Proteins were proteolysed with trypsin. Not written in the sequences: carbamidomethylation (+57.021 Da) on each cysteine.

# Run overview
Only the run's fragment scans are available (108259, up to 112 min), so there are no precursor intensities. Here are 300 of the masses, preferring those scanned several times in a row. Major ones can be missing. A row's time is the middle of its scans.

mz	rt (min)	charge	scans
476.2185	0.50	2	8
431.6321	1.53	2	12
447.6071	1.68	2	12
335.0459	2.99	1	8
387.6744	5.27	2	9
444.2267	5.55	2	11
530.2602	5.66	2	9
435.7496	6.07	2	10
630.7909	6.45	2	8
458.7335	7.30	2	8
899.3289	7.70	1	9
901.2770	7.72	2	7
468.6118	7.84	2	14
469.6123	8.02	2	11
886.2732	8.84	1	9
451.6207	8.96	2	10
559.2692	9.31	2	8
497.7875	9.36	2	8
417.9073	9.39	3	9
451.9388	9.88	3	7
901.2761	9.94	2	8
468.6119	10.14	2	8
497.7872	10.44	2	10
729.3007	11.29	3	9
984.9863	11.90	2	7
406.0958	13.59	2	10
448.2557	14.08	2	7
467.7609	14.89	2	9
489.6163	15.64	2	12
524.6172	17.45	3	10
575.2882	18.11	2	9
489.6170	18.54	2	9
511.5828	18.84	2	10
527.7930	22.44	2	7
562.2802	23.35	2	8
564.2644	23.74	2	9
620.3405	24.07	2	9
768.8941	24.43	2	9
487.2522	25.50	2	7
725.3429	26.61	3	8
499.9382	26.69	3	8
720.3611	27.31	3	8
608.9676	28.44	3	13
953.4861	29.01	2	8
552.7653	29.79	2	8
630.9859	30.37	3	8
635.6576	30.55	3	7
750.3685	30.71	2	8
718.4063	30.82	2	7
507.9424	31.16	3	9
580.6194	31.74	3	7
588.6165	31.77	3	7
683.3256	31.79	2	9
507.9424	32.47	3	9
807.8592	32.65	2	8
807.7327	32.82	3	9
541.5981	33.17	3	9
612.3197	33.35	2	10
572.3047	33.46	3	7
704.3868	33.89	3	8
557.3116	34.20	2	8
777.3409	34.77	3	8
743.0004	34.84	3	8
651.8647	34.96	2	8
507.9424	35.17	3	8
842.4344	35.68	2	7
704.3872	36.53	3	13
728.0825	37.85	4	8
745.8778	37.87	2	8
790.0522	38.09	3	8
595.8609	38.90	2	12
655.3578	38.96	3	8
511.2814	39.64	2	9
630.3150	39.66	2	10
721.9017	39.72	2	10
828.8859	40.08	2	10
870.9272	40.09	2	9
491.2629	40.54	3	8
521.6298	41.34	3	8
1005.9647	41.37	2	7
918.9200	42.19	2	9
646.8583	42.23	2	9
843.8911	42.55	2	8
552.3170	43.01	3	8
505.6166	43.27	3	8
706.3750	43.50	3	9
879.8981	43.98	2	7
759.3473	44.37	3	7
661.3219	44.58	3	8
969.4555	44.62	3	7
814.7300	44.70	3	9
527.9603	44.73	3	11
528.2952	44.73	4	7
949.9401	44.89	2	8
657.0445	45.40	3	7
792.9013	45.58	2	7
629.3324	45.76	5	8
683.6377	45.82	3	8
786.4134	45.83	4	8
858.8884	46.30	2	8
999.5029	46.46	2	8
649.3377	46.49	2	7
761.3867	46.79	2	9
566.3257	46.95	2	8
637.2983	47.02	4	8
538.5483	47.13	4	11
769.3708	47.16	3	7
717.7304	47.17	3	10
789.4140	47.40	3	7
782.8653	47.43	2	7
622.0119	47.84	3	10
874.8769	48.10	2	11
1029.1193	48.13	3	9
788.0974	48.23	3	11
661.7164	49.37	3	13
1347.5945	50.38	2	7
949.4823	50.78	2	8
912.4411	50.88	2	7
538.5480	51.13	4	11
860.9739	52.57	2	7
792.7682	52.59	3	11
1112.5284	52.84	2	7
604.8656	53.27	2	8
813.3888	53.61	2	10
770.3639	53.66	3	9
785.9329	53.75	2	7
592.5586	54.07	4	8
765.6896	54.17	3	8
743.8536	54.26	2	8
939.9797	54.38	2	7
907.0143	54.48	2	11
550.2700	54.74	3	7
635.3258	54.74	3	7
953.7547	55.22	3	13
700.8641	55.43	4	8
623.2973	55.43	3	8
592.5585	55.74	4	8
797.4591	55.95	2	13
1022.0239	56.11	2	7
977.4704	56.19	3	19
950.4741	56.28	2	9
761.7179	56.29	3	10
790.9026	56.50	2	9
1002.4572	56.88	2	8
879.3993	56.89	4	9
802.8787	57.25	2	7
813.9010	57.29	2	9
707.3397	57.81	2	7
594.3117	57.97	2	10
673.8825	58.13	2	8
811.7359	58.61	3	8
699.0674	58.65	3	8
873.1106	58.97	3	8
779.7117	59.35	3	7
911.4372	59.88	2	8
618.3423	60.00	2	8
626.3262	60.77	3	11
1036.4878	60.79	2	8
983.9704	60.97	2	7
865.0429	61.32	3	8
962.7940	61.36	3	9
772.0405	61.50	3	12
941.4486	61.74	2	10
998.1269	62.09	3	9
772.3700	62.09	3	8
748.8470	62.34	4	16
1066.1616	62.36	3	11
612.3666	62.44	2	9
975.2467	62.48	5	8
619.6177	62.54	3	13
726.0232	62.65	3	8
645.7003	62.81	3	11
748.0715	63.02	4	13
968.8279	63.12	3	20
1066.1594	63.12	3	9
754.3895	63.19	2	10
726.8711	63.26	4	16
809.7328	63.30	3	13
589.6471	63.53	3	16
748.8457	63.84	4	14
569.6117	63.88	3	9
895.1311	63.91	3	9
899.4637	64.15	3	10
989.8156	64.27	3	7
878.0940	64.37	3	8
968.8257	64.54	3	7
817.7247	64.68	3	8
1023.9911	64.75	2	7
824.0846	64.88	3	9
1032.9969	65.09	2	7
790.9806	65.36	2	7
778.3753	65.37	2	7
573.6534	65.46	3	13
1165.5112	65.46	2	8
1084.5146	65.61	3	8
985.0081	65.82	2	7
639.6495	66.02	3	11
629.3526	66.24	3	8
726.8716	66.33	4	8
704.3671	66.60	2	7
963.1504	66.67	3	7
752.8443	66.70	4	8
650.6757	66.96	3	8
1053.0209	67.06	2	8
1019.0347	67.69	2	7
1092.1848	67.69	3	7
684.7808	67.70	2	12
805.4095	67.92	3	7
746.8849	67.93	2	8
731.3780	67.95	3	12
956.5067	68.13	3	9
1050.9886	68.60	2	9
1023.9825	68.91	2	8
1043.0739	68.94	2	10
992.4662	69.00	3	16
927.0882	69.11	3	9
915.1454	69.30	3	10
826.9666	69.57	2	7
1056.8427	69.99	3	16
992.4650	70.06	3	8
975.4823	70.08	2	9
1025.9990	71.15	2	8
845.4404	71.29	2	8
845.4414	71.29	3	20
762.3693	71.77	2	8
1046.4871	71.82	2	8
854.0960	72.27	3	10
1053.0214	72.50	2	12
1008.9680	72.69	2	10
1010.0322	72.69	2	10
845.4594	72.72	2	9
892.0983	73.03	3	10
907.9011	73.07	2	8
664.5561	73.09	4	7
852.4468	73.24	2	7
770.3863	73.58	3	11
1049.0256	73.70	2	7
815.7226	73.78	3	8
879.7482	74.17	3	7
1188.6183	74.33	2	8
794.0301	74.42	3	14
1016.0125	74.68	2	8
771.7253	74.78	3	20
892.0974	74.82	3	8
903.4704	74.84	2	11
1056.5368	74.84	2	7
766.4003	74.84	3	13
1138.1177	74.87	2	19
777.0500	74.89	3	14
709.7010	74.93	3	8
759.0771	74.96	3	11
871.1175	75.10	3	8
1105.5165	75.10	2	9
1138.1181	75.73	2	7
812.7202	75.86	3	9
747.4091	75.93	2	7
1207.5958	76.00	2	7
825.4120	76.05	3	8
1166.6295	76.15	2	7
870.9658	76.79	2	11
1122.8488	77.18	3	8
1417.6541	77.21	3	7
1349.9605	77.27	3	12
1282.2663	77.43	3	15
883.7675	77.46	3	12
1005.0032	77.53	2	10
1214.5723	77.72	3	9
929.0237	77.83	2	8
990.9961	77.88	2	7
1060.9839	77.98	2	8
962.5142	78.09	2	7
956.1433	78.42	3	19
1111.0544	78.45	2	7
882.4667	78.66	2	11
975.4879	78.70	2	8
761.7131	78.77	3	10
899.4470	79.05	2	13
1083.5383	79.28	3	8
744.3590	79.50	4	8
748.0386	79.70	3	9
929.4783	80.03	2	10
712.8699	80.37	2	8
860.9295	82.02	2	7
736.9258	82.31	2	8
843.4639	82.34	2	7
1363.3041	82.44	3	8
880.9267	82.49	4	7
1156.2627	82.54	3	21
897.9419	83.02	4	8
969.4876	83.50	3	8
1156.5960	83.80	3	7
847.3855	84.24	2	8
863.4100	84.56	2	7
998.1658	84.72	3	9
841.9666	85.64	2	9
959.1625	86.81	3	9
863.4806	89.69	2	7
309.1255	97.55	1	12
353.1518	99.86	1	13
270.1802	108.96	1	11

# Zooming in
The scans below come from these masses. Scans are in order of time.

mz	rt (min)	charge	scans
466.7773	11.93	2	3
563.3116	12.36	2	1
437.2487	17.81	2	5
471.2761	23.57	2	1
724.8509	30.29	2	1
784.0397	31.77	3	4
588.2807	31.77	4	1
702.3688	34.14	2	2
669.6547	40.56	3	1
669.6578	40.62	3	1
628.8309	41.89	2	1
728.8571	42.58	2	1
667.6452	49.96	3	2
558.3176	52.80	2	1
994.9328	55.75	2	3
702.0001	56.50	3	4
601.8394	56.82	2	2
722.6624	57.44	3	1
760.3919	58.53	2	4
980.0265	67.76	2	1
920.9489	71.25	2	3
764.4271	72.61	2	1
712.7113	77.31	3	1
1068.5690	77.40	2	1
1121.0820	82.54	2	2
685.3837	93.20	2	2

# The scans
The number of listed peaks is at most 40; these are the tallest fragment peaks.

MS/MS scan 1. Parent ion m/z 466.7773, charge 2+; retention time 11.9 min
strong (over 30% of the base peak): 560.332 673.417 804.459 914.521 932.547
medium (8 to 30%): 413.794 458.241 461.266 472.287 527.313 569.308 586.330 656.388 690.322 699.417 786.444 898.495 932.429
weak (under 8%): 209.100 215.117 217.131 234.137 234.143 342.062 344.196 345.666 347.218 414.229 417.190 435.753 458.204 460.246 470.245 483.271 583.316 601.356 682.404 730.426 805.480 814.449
Fragment assignments:
- 932.547: p
- 804.459: y7
- 673.417: y6
- 560.332: y5
- 461.266: y4
- 586.330: b5
- 569.308: b5-NH3
- 458.241: int MLVN
- 786.444: b7
- 699.417: b6
- 472.287: b4
- 656.388: y6-NH3
- 234.143: y2
- 414.229: int VNIS
- 344.196: int MLV
- 347.218: y3
Peptide: KMLVNISK
Chance of being right: 99%

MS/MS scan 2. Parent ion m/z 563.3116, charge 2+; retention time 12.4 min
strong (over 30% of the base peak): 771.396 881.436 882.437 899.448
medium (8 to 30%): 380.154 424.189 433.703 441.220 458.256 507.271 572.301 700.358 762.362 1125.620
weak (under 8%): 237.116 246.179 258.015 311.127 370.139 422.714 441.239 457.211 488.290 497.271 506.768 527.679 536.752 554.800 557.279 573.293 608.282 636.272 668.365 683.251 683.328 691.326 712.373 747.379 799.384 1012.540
Fragment assignments:
- 899.448: y8
- 771.396: y7
- 882.437: y8-NH3
- 881.436: y8-H2O
- 458.256: y4
- 700.358: y6
- 572.301: y5
- 441.220: y8-H2O++
- 1125.620: p
- 1012.540: y9
- 683.328: y6-NH3
- 246.179: y2
- 668.365: b6
- 506.768: y9++
- 554.800: p-NH3++
- 441.239: y4-NH3
Peptide: LIQAQNPDVK
Chance of being right: 99%

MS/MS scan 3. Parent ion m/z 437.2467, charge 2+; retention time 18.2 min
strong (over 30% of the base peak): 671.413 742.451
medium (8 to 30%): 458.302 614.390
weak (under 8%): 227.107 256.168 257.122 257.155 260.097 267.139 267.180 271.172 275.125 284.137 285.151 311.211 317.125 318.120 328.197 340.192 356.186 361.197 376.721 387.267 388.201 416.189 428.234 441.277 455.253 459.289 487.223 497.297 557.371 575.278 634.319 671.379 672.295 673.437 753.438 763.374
Fragment assignments:
- 671.413: y7
- 742.451: y8
- 458.302: y4
- 614.390: y6
- 557.371: y5
- 387.267: y3
- 441.277: y4-NH3
- 416.189: b5
- 285.151: int AGGV
- 271.172: y2-NH3
- 317.125: b4
- 487.223: b6
Peptide: MAGGVAVIR
Chance of being right: 99%

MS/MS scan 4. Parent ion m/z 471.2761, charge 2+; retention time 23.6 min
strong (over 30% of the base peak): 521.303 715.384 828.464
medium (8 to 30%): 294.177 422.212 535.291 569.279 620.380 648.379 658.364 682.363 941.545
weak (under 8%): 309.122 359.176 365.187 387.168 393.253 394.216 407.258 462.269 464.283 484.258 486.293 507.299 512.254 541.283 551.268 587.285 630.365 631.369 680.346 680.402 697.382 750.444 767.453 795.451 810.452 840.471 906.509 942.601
Fragment assignments:
- 715.384: y7
- 828.464: y8
- 521.303: y5
- 658.364: y6
- 941.545: p
- 620.380: a7
- 648.379: b7
- 535.291: b6
- 294.177: y2
- 795.451: b8
- 462.269: p-H2O++
- 464.283: y4
- 365.187: int LGHG
- 767.453: a8
- 407.258: y3
- 507.299: a6
- 630.365: b7-H2O
Peptide: LLGHGGLFK
Chance of being right: 99%

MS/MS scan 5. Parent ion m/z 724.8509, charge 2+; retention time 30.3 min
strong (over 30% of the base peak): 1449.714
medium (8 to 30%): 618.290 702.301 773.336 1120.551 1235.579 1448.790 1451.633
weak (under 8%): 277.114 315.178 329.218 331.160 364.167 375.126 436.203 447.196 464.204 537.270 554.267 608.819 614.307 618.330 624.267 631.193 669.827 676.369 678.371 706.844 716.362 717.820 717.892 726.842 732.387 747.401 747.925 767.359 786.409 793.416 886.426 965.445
Fragment assignments:
- 773.336: y8
- 702.301: y7
- 886.426: y9
- 786.409: b9-H2O
- 747.401: b8
- 676.369: b7
Peptide: TASGFVLAGASHETT
Chance of being right: 60%
Lower-ranked matches: something else 40%

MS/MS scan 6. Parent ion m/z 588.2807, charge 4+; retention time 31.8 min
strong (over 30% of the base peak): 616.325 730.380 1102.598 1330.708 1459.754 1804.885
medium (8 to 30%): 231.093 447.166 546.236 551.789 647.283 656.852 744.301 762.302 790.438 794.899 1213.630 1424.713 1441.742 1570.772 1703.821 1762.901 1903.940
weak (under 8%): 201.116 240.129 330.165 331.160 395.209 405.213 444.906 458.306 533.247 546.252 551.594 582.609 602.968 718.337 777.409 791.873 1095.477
Fragment assignments:
- 1330.708: y11
- 1459.754: y12
- 616.325: y10++
- 1102.598: y9
- 730.380: y12++
- 1804.885: y15
- 447.166: b4
- 1703.821: y14
- 546.236: b5
- 1903.940: y16
- 1441.742: y12-H2O
- 794.899: y13++
- 1570.772: y13-H2O
- 1213.630: y10-H2O
- 656.852: y11-H2O++
- 762.302: b7
- 647.283: b6
- 744.301: b7-H2O
- 533.247: y4
- 330.165: int TEV
Peptide: SETEVTDEEVEAEIKKEQEK
Chance of being right: 90%

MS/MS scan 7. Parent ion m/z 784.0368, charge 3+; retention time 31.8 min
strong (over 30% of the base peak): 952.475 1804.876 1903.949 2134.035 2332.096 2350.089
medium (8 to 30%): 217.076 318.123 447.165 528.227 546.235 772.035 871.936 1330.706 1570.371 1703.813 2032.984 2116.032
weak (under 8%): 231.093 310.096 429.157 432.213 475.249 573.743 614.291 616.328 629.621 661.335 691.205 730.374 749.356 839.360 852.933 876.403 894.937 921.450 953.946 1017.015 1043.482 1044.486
Same neutral mass as scan 6, at another charge and at about the same time. The peaks in common include that scan's b4, b5, y10++, y11, y12++, y14, y15 and y16.
Fragment assignments:
- 2134.035: y18
- 1804.876: y15
- 1903.949: y16
- 952.475: y16++
- 546.235: b5
- 447.165: b4
- 318.123: b3
- 1703.813: y14
- 2032.984: y17
- 2116.032: y18-H2O
- 528.227: b5-H2O
- 1330.706: y11
- 429.157: b4-H2O
- 730.374: y12++
- 1017.015: y17++
- 616.328: y10++
Peptide: SETEVTDEEVEAEIKKEQEK
Chance of being right: 90%

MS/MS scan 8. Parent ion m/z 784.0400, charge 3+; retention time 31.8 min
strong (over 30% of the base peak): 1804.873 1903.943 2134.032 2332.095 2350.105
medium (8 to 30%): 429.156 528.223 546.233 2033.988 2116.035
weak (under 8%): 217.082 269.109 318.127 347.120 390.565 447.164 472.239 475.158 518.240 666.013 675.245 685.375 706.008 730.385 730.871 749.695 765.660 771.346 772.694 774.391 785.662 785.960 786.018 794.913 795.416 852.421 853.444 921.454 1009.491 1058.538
The same neutral mass as scan 6, in a different charge state and at about the same time. Recurring here: that scan's b4, b5, y12++, y13++, y15 and y16.
Fragment assignments:
- 2134.032: y18
- 2350.105: p
- 1804.873: y15
- 1903.943: y16
- 2116.035: y18-H2O
- 429.156: b4-H2O
- 546.233: b5
- 528.223: b5-H2O
- 318.127: b3
- 217.082: b2
- 447.164: b4
- 730.385: y12++
- 795.416: y13++ isotope
- 852.421: y14++
- 518.240: a5
- 794.913: y13++
- 1058.538: y18-H2O++
Peptide: SETEVTDEEVEAEIKKEQEK
Chance of being right: 90%

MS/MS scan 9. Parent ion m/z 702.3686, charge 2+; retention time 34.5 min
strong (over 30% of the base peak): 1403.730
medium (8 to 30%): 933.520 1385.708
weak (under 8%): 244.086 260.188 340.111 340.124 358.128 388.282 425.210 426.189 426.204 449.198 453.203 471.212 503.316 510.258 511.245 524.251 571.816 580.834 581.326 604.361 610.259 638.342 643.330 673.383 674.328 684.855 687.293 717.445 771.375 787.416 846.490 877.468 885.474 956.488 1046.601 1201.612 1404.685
Fragment assignments:
- 1403.730: p
- 933.520: y8
- 604.361: y5
- 358.128: b3
- 717.445: y6
- 340.124: b3-H2O
- 846.490: y7
- 471.212: b4
- 687.293: b6
- 503.316: y4
- 453.203: b4-H2O
- 571.816: y10-H2O++
- 580.834: y10++
- 1046.601: y9
Peptide: ENNISEITDKLK
Chance of being right: 99%

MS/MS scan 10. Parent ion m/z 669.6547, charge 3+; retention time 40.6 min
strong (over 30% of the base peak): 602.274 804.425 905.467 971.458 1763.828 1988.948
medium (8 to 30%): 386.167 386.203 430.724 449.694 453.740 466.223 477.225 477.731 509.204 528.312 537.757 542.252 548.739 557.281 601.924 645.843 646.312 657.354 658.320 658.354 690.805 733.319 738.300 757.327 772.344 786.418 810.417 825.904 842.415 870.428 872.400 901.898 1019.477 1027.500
Fragment assignments:
- 971.458: b9
- 1763.828: b16
- 804.425: y7
- 602.274: b11++
- 905.467: y8
- 657.354: y6
- 477.731: b9-NH3++
- 477.225: b9-H2O++
- 528.312: y5
- 870.428: b8
- 786.418: y7-H2O
- 1019.477: y9-NH3
- 509.204: int MTFE
Peptide: APDKETEVTMTFEQGVPK
Chance of being right: 90%

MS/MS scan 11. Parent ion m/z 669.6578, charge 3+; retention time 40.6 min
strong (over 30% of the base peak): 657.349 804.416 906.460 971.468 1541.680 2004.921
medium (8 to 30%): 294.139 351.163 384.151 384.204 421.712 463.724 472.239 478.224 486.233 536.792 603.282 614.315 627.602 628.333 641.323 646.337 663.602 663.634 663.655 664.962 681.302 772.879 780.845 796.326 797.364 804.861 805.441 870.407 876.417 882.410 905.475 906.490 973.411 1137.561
The same precursor as scan 10 and at about the same time. Shared peaks include that scan's b9, y6, y7 and y8.
Fragment assignments:
- 804.416: y7
- 971.468: b9
- 657.349: y6
- 905.475: y8
- 486.233: b9++
- 1137.561: y10
- 882.410: b16++
- 870.407: b8
- 663.655: p-H2O+++
Peptide: APDKETEVTMTFEQGVPK
Chance of being right: 90%

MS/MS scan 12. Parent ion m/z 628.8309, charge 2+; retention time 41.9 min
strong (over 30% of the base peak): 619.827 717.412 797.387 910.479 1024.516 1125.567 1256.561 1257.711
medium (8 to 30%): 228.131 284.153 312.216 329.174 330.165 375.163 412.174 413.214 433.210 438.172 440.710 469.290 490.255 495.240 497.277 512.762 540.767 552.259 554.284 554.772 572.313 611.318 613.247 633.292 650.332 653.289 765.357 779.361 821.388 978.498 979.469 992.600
Fragment assignments:
- 910.479: b8
- 797.387: b7
- 1125.567: b10
- 1024.516: b9
- 619.827: p-H2O++
- 329.174: y3-H2O
- 554.772: b10-NH3++
- 438.172: int HNGE
- 979.469: y9-NH3
- 512.762: b9++
- 497.277: b4
- 611.318: b5
- 650.332: b6-H2O
- 490.255: y9-NH3++
- 554.284: b10-H2O++
- 228.131: int IN
- 330.165: y3-NH3
- 469.290: a4
- 978.498: y9-H2O
- 440.710: y8-NH3++
Peptide: FIVHNGEINTI
Chance of being right: 99%

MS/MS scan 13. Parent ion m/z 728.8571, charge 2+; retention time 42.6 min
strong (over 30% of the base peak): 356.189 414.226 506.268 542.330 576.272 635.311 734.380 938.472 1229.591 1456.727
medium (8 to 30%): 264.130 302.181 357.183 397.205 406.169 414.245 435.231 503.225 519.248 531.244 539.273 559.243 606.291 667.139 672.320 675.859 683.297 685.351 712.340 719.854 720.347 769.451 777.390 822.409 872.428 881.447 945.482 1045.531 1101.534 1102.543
Fragment assignments:
- 734.380: y6
- 938.472: y8
- 635.311: y5
- 356.189: b3
- 1229.591: y10
- 506.268: y4
- 576.272: b5
- 606.291: y10-H2O++
- 720.347: p-NH3++
- 435.231: y3
- 519.248: b4
- 397.205: int VEAP
- 1102.543: y9 isotope
- 1101.534: y9
- 672.320: y11++
- 406.169: int NQY
- 881.447: y7
- 822.409: b7
- 719.854: p-H2O++
- 559.243: b5-NH3
Peptide: INQYGFVEAPYR
Chance of being right: 99%

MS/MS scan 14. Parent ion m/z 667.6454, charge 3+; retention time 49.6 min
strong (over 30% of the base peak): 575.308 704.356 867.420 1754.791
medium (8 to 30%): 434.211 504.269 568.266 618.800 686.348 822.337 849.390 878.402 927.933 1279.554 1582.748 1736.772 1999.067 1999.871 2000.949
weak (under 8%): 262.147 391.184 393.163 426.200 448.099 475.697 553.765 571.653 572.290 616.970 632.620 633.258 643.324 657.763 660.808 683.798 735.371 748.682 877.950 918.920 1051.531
Fragment assignments:
- 1754.791: y15
- 575.308: y5
- 867.420: y7
- 704.356: y6
- 504.269: y4
- 1736.772: y15-H2O
- 1279.554: b11-H2O
- 1582.748: y13
- 822.337: b7
- 434.211: y7++
- 849.390: y14++
- 686.348: y6-H2O
- 262.147: y2
- 391.184: y3
- 1051.531: y9
- 475.697: b8++
- 918.920: y16-NH3++
Peptide: FVGDDCKQALYEAIESR
Chance of being right: 99%

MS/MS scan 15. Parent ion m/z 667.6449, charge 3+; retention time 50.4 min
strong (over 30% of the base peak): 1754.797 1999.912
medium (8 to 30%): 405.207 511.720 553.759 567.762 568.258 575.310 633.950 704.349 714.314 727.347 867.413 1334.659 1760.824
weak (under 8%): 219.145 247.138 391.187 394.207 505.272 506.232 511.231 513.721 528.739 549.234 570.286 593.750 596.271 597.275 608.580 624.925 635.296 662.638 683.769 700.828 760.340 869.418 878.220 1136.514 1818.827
The same precursor as scan 14. Shared peaks include scan 14's y3, y5, y6, y7 and y15.
Fragment assignments:
- 1754.797: y15
- 704.349: y6
- 575.310: y5
- 867.413: y7
- 567.762: b10++
- 568.258: b10++ isotope
- 219.145: a2
- 247.138: b2
- 511.231: b9++
- 391.187: y3
Peptide: FVGDDCKQALYEAIESR
Chance of being right: 90%

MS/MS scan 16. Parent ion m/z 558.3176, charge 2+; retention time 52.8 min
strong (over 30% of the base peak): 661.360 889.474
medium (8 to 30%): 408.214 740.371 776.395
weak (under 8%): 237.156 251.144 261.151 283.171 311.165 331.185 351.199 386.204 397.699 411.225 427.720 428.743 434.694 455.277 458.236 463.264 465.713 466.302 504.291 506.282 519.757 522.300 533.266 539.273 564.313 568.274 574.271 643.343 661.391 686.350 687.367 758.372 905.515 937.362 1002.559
Fragment assignments:
- 661.360: y7
- 889.474: y9
- 776.395: y8
- 408.214: y4
- 331.185: y7++
- 1002.559: y10
- 351.199: y3
- 458.236: int PGVGF
- 564.313: y6
- 455.277: b4
- 758.372: y8-H2O
Peptide: IILDPGVGFGK
Chance of being right: 95%

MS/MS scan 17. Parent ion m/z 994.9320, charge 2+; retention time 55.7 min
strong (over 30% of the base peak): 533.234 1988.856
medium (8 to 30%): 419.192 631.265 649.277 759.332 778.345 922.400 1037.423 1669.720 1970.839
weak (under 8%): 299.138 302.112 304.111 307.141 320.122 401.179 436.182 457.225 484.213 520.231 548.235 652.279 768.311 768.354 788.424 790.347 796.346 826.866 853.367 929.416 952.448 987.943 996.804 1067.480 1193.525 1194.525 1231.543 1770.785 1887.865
Fragment assignments:
- 1988.856: p
- 533.234: y4
- 759.332: y6
- 649.277: b6
- 1037.423: y8
- 631.265: b6-H2O
- 1669.720: y14
- 922.400: y7
- 778.345: b7-H2O
- 419.192: b4
- 302.112: b3-H2O
- 548.235: b5
- 401.179: b4-H2O
- 1770.785: y15
- 853.367: b8
- 1067.480: b10
- 796.346: b7
- 952.448: b9
- 307.141: y2
- 1193.525: y10
- 768.354: a7
- 826.866: y14-NH3++
- 320.122: b3
- 436.182: y3
Peptide: SMTVETFGVDYPEPEKC
Chance of being right: 99%

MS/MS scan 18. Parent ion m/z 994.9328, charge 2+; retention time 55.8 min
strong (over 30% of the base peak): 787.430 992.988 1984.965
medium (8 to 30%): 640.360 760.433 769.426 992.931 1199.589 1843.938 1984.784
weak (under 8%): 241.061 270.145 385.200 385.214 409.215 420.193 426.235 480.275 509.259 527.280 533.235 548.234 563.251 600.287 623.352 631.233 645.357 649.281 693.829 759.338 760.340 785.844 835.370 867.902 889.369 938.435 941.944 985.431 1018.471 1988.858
Same precursor as scan 17 and at about the same time. Shared peaks include scan 17's b5, b6, y4 and y6.
Fragment assignments:
- 1988.858: p
- 533.235: y4
- 785.844: y13++
- 835.370: y14++
- 649.281: b6
- 759.338: y6
- 548.234: b5
Peptide: SMTVETFGVDYPEPEKC
Chance of being right: 90%
Apparently also in the isolation window: AAPSVTLFPPSSEELQANK, 2+, precursor 993.51. Ions: b5 426.235, b6 527.280, b7 640.360, b8 787.430, y11 1199.589, y17 1843.938

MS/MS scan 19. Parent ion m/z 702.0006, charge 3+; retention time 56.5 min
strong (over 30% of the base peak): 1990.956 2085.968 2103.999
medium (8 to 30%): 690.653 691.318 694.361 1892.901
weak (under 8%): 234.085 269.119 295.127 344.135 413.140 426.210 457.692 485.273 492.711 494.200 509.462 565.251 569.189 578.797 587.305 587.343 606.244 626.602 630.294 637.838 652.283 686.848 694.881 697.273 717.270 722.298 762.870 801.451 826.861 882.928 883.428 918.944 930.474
Fragment assignments: none
Peptide: unidentified

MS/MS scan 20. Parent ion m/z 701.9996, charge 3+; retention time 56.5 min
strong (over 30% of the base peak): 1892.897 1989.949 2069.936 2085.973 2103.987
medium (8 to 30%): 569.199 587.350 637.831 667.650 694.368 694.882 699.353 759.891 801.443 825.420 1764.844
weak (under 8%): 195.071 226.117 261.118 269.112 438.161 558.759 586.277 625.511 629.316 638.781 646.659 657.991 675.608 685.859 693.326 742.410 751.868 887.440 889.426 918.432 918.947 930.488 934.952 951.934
Fragment assignments: none
Peptide: not identified

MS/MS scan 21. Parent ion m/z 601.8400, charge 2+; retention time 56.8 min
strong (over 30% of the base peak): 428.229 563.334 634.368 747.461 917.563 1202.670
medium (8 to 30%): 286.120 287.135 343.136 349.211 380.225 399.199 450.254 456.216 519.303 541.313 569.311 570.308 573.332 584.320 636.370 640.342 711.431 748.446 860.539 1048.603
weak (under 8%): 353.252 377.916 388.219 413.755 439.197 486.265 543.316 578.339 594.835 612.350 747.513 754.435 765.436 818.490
Fragment assignments:
- 747.461: y7
- 1202.670: p
- 917.563: y9
- 634.368: y6
- 563.334: y5
- 541.313: a6
- 860.539: y8
- 1048.603: y10
- 640.342: b7
- 450.254: y4
- 573.332: y11++
- 286.120: b3
- 349.211: y3
- 569.311: b6
- 612.350: a7
Peptide: GPMGLLALTTTK
Chance of being right: 99%

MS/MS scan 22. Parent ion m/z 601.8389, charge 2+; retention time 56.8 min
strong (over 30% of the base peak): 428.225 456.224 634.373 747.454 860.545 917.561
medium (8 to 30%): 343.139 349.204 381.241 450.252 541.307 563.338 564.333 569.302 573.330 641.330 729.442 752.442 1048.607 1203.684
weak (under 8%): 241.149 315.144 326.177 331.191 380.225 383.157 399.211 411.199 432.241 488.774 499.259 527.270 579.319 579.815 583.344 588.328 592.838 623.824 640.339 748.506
Same precursor as scan 21 and at about the same time. Recurring here: scan 21's y4, y5, y6, y7, y8, y9, y10 and y11++.
Fragment assignments:
- 634.373: y6
- 747.454: y7
- 917.561: y9
- 456.224: b5
- 860.545: y8
- 1048.607: y10
- 450.252: y4
- 569.302: b6
- 343.139: b4
- 729.442: y7-H2O
- 563.338: y5
- 573.330: y11++
- 564.333: y11-H2O++
- 349.204: y3
- 592.838: p-H2O++
- 432.241: y4-H2O
- 315.144: a4
- 640.339: b7
- 331.191: y3-H2O
Peptide: GPMGLLALTTTK
Chance of being right: 99%

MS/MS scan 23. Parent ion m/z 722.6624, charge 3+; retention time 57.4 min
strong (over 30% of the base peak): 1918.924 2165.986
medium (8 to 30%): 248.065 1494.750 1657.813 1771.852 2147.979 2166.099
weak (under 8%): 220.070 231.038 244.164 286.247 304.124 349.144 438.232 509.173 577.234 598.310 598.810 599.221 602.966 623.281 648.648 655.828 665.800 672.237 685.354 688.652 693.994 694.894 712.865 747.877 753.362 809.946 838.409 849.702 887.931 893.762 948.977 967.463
Fragment assignments:
- 2165.986: p
- 1918.924: y16
- 1771.852: y15
- 1494.750: y13
- 248.065: b2
- 1657.813: y14
- 672.237: b5
- 838.409: y7
- 747.877: y13++
- 509.173: b4
- 598.310: y10++
- 655.828: y11++
- 438.232: y4
- 220.070: a2
Peptide: SCFNYALDTKQDVWFGSK
Chance of being right: 90%

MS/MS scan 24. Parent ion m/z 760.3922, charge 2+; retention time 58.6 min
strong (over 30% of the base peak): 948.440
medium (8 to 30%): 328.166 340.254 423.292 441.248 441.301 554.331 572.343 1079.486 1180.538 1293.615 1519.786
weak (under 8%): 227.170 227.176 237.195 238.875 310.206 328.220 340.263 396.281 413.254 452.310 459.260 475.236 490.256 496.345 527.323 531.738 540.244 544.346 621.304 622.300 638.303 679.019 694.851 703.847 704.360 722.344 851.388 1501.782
Fragment assignments:
- 948.440: y8
- 441.301: b4
- 423.292: b4-H2O
- 1293.615: y11
- 554.331: b5-H2O
- 1079.486: y9
- 572.343: b5
- 1180.538: y10
- 1519.786: p
- 638.303: y11-H2O++
- 459.260: int ILTM
- 340.263: b3
- 540.244: y9++
- 722.344: y6
- 621.304: y5
- 227.176: b2
- 544.346: a5
- 851.388: y7
- 490.256: y4
- 703.847: y12++
- 694.851: y12-H2O++
- 531.738: y9-NH3++
- 328.220: int ILT
Peptide: IILTMPETMSVER
Chance of being right: 99%

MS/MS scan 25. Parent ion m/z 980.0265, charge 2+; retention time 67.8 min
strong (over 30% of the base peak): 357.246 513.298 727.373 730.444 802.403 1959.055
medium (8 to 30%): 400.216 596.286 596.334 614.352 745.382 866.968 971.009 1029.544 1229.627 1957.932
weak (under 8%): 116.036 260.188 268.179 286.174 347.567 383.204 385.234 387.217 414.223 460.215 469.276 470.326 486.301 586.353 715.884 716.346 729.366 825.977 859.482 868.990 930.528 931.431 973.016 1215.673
Fragment assignments:
- 357.246: y3
- 730.444: y6
- 1959.055: p
- 513.298: b5
- 802.403: b8
- 727.373: b7-H2O
- 1029.544: b10
- 596.334: b6-H2O
- 400.216: b4
- 1229.627: b12
- 745.382: b7
- 971.009: p-H2O++
- 614.352: b6
- 470.326: y4
- 586.353: a6
- 286.174: int TAI
- 387.217: int TAIT
- 930.528: y8
- 859.482: y7
Peptide: VQTAITMGQVAEPYIPLK
Chance of being right: 99%

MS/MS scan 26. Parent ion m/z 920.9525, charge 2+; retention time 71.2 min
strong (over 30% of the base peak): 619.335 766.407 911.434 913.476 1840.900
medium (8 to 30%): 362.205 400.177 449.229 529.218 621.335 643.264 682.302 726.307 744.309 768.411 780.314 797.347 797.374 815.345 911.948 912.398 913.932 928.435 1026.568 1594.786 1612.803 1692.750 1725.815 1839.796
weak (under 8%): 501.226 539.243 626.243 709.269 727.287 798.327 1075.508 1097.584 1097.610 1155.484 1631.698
Fragment assignments:
- 1840.900: p
- 913.476: y9
- 619.335: y7
- 766.407: y8
- 449.229: y5
- 815.345: b8
- 529.218: b5
- 1612.803: y16
- 928.435: b9
- 911.948: p-H2O++
- 1594.786: y16-H2O
- 744.309: b7
- 643.264: b6
- 362.205: y4
- 1026.568: y10
- 797.347: b8-H2O
- 400.177: b4
- 726.307: b7-H2O
- 798.327: b8-NH3
- 501.226: a5
- 727.287: b7-NH3
- 626.243: b6-NH3
- 1075.508: b10
- 1097.610: y11
Peptide: DLNGENTAIFFGLSGTGK
Chance of being right: 99%

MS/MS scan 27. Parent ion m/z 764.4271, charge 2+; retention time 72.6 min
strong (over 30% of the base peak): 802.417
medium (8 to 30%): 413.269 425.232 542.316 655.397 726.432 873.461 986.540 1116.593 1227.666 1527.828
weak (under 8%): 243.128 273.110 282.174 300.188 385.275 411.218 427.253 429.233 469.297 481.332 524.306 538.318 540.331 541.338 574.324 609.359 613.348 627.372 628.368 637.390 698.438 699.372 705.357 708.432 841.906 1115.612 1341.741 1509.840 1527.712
Fragment assignments:
- 802.417: y7
- 873.461: y8
- 655.397: b6
- 986.540: y9
- 542.316: b5
- 726.432: b7
- 413.269: b4
- 282.174: b3-H2O
- 427.253: int IELA
- 524.306: b5-H2O
- 637.390: b6-H2O
- 698.438: a7
- 1341.741: y12
- 708.432: b7-H2O
- 411.218: int ELAP
- 385.275: a4
- 705.357: y6
- 574.324: y5
- 300.188: b3
- 469.297: int IIEL
Peptide: VSIIELAPMTNLAR
Chance of being right: 99%

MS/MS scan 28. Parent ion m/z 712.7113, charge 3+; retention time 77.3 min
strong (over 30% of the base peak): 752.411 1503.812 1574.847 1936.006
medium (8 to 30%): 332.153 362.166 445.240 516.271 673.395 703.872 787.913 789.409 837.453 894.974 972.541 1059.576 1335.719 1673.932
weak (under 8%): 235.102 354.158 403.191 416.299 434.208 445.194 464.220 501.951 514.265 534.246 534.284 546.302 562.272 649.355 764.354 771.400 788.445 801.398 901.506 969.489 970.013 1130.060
Fragment assignments:
- 1503.812: y14
- 1936.006: y18
- 752.411: y14++
- 1574.847: y15
- 673.395: y6
- 1335.719: y12
- 1059.576: y10
- 1673.932: y16
- 894.974: y17++
- 972.541: y9
- 445.240: int PAYL
- 837.453: y16++
- 901.506: y8
- 771.400: y7-NH3
- 416.299: y3
Peptide: TVFDVAPAYLSALDGAELRK
Chance of being right: 99%

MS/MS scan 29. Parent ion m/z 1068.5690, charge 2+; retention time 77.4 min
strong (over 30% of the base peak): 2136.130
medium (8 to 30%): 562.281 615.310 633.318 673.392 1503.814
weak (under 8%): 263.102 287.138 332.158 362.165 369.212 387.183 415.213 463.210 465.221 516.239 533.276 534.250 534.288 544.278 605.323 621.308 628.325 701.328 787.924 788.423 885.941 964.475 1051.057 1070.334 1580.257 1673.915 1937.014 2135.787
The same neutral mass as scan 28, at another charge and at about the same time. The peaks in common include scan 28's y6, y14 and y16.
Fragment assignments:
- 2136.130: p
- 1503.814: y14
- 633.318: b6
- 673.392: y6
- 562.281: b5
- 615.310: b6-H2O
- 463.210: b4
- 534.288: a5
- 1673.915: y16
- 544.278: b5-H2O
- 605.323: a6
- 788.423: y7
- 787.924: y15++
- 964.475: b9
- 332.158: int PAY
- 387.183: int SALD
Peptide: TVFDVAPAYLSALDGAELRK
Chance of being right: 90%

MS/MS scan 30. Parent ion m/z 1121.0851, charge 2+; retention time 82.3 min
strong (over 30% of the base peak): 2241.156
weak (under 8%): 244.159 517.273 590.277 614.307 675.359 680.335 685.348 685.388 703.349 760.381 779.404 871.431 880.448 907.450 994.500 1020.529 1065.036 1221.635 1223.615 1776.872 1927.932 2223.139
Fragment assignments:
- 1020.529: b11
- 244.159: y2
- 680.335: y5
- 907.450: b10
- 517.273: y4
- 994.500: y8
- 1927.932: y19
- 685.348: b8-H2O
- 779.404: y6
- 614.307: b7-H2O
- 760.381: b9
- 703.349: b8
- 675.359: a8
- 1221.635: y11
Peptide: ISLGSSSAGFLGGLSQVYCIPK
Chance of being right: 90%

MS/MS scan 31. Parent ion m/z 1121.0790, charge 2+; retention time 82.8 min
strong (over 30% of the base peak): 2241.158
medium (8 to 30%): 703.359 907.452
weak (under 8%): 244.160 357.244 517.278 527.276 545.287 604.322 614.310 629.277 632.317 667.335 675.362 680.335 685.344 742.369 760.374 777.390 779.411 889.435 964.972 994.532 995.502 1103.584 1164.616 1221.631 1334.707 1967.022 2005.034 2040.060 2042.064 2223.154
The same precursor as scan 30. Shared peaks include that scan's b8, b9, b10, y4, y5, y6 and y11.
Fragment assignments:
- 2241.158: p
- 703.359: b8
- 907.452: b10
- 680.335: y5
- 685.344: b8-H2O
- 779.411: y6
- 517.278: y4
- 1221.631: y11
- 614.310: b7-H2O
- 760.374: b9
- 357.244: y3
- 527.276: b6-H2O
- 675.362: a8
- 545.287: b6
- 1334.707: b15
- 742.369: b9-H2O
- 632.317: b7
- 889.435: b10-H2O
- 1164.616: y10
Peptide: ISLGSSSAGFLGGLSQVYCIPK
Chance of being right: 99%

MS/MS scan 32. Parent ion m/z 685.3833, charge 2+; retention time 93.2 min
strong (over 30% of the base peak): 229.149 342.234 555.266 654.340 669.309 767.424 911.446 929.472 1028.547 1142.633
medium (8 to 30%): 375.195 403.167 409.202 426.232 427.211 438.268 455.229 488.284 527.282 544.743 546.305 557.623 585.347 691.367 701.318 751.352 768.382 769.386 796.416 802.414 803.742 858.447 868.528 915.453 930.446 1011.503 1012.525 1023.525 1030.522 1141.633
Fragment assignments:
- 929.472: b9
- 767.424: y8-H2O
- 1028.547: b10
- 342.234: y3
- 911.446: b9-H2O
- 1011.503: b10-NH3
- 455.229: b4-NH3
- 585.347: b5
- 1141.633: b11
- 858.447: b8
Peptide: FLNPITDGAVLPI
Chance of being right: 70%
Lower-ranked matches: something else 30%

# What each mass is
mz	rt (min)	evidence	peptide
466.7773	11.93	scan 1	KMLVNISK
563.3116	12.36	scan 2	LIQAQNPDVK
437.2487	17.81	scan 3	MAGGVAVIR
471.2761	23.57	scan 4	LLGHGGLFK
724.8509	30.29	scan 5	TASGFVLAGASHETT (uncertain)
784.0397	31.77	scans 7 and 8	SETEVTDEEVEAEIKKEQEK
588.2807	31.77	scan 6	SETEVTDEEVEAEIKKEQEK
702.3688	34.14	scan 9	ENNISEITDKLK
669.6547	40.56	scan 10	APDKETEVTMTFEQGVPK
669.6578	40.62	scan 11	APDKETEVTMTFEQGVPK
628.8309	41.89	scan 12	FIVHNGEINTI
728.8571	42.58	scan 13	INQYGFVEAPYR
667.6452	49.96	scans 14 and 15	FVGDDCKQALYEAIESR
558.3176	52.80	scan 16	IILDPGVGFGK
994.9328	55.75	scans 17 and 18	SMTVETFGVDYPEPEKC
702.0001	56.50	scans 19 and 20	not assigned
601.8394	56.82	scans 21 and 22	GPMGLLALTTTK
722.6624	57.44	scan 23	SCFNYALDTKQDVWFGSK
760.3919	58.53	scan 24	IILTMPETMSVER
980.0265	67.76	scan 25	VQTAITMGQVAEPYIPLK
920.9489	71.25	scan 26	DLNGENTAIFFGLSGTGK
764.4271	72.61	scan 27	VSIIELAPMTNLAR
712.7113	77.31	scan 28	TVFDVAPAYLSALDGAELRK
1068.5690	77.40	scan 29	TVFDVAPAYLSALDGAELRK
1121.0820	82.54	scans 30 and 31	ISLGSSSAGFLGGLSQVYCIPK
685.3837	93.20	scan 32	FLNPITDGAVLPI (uncertain)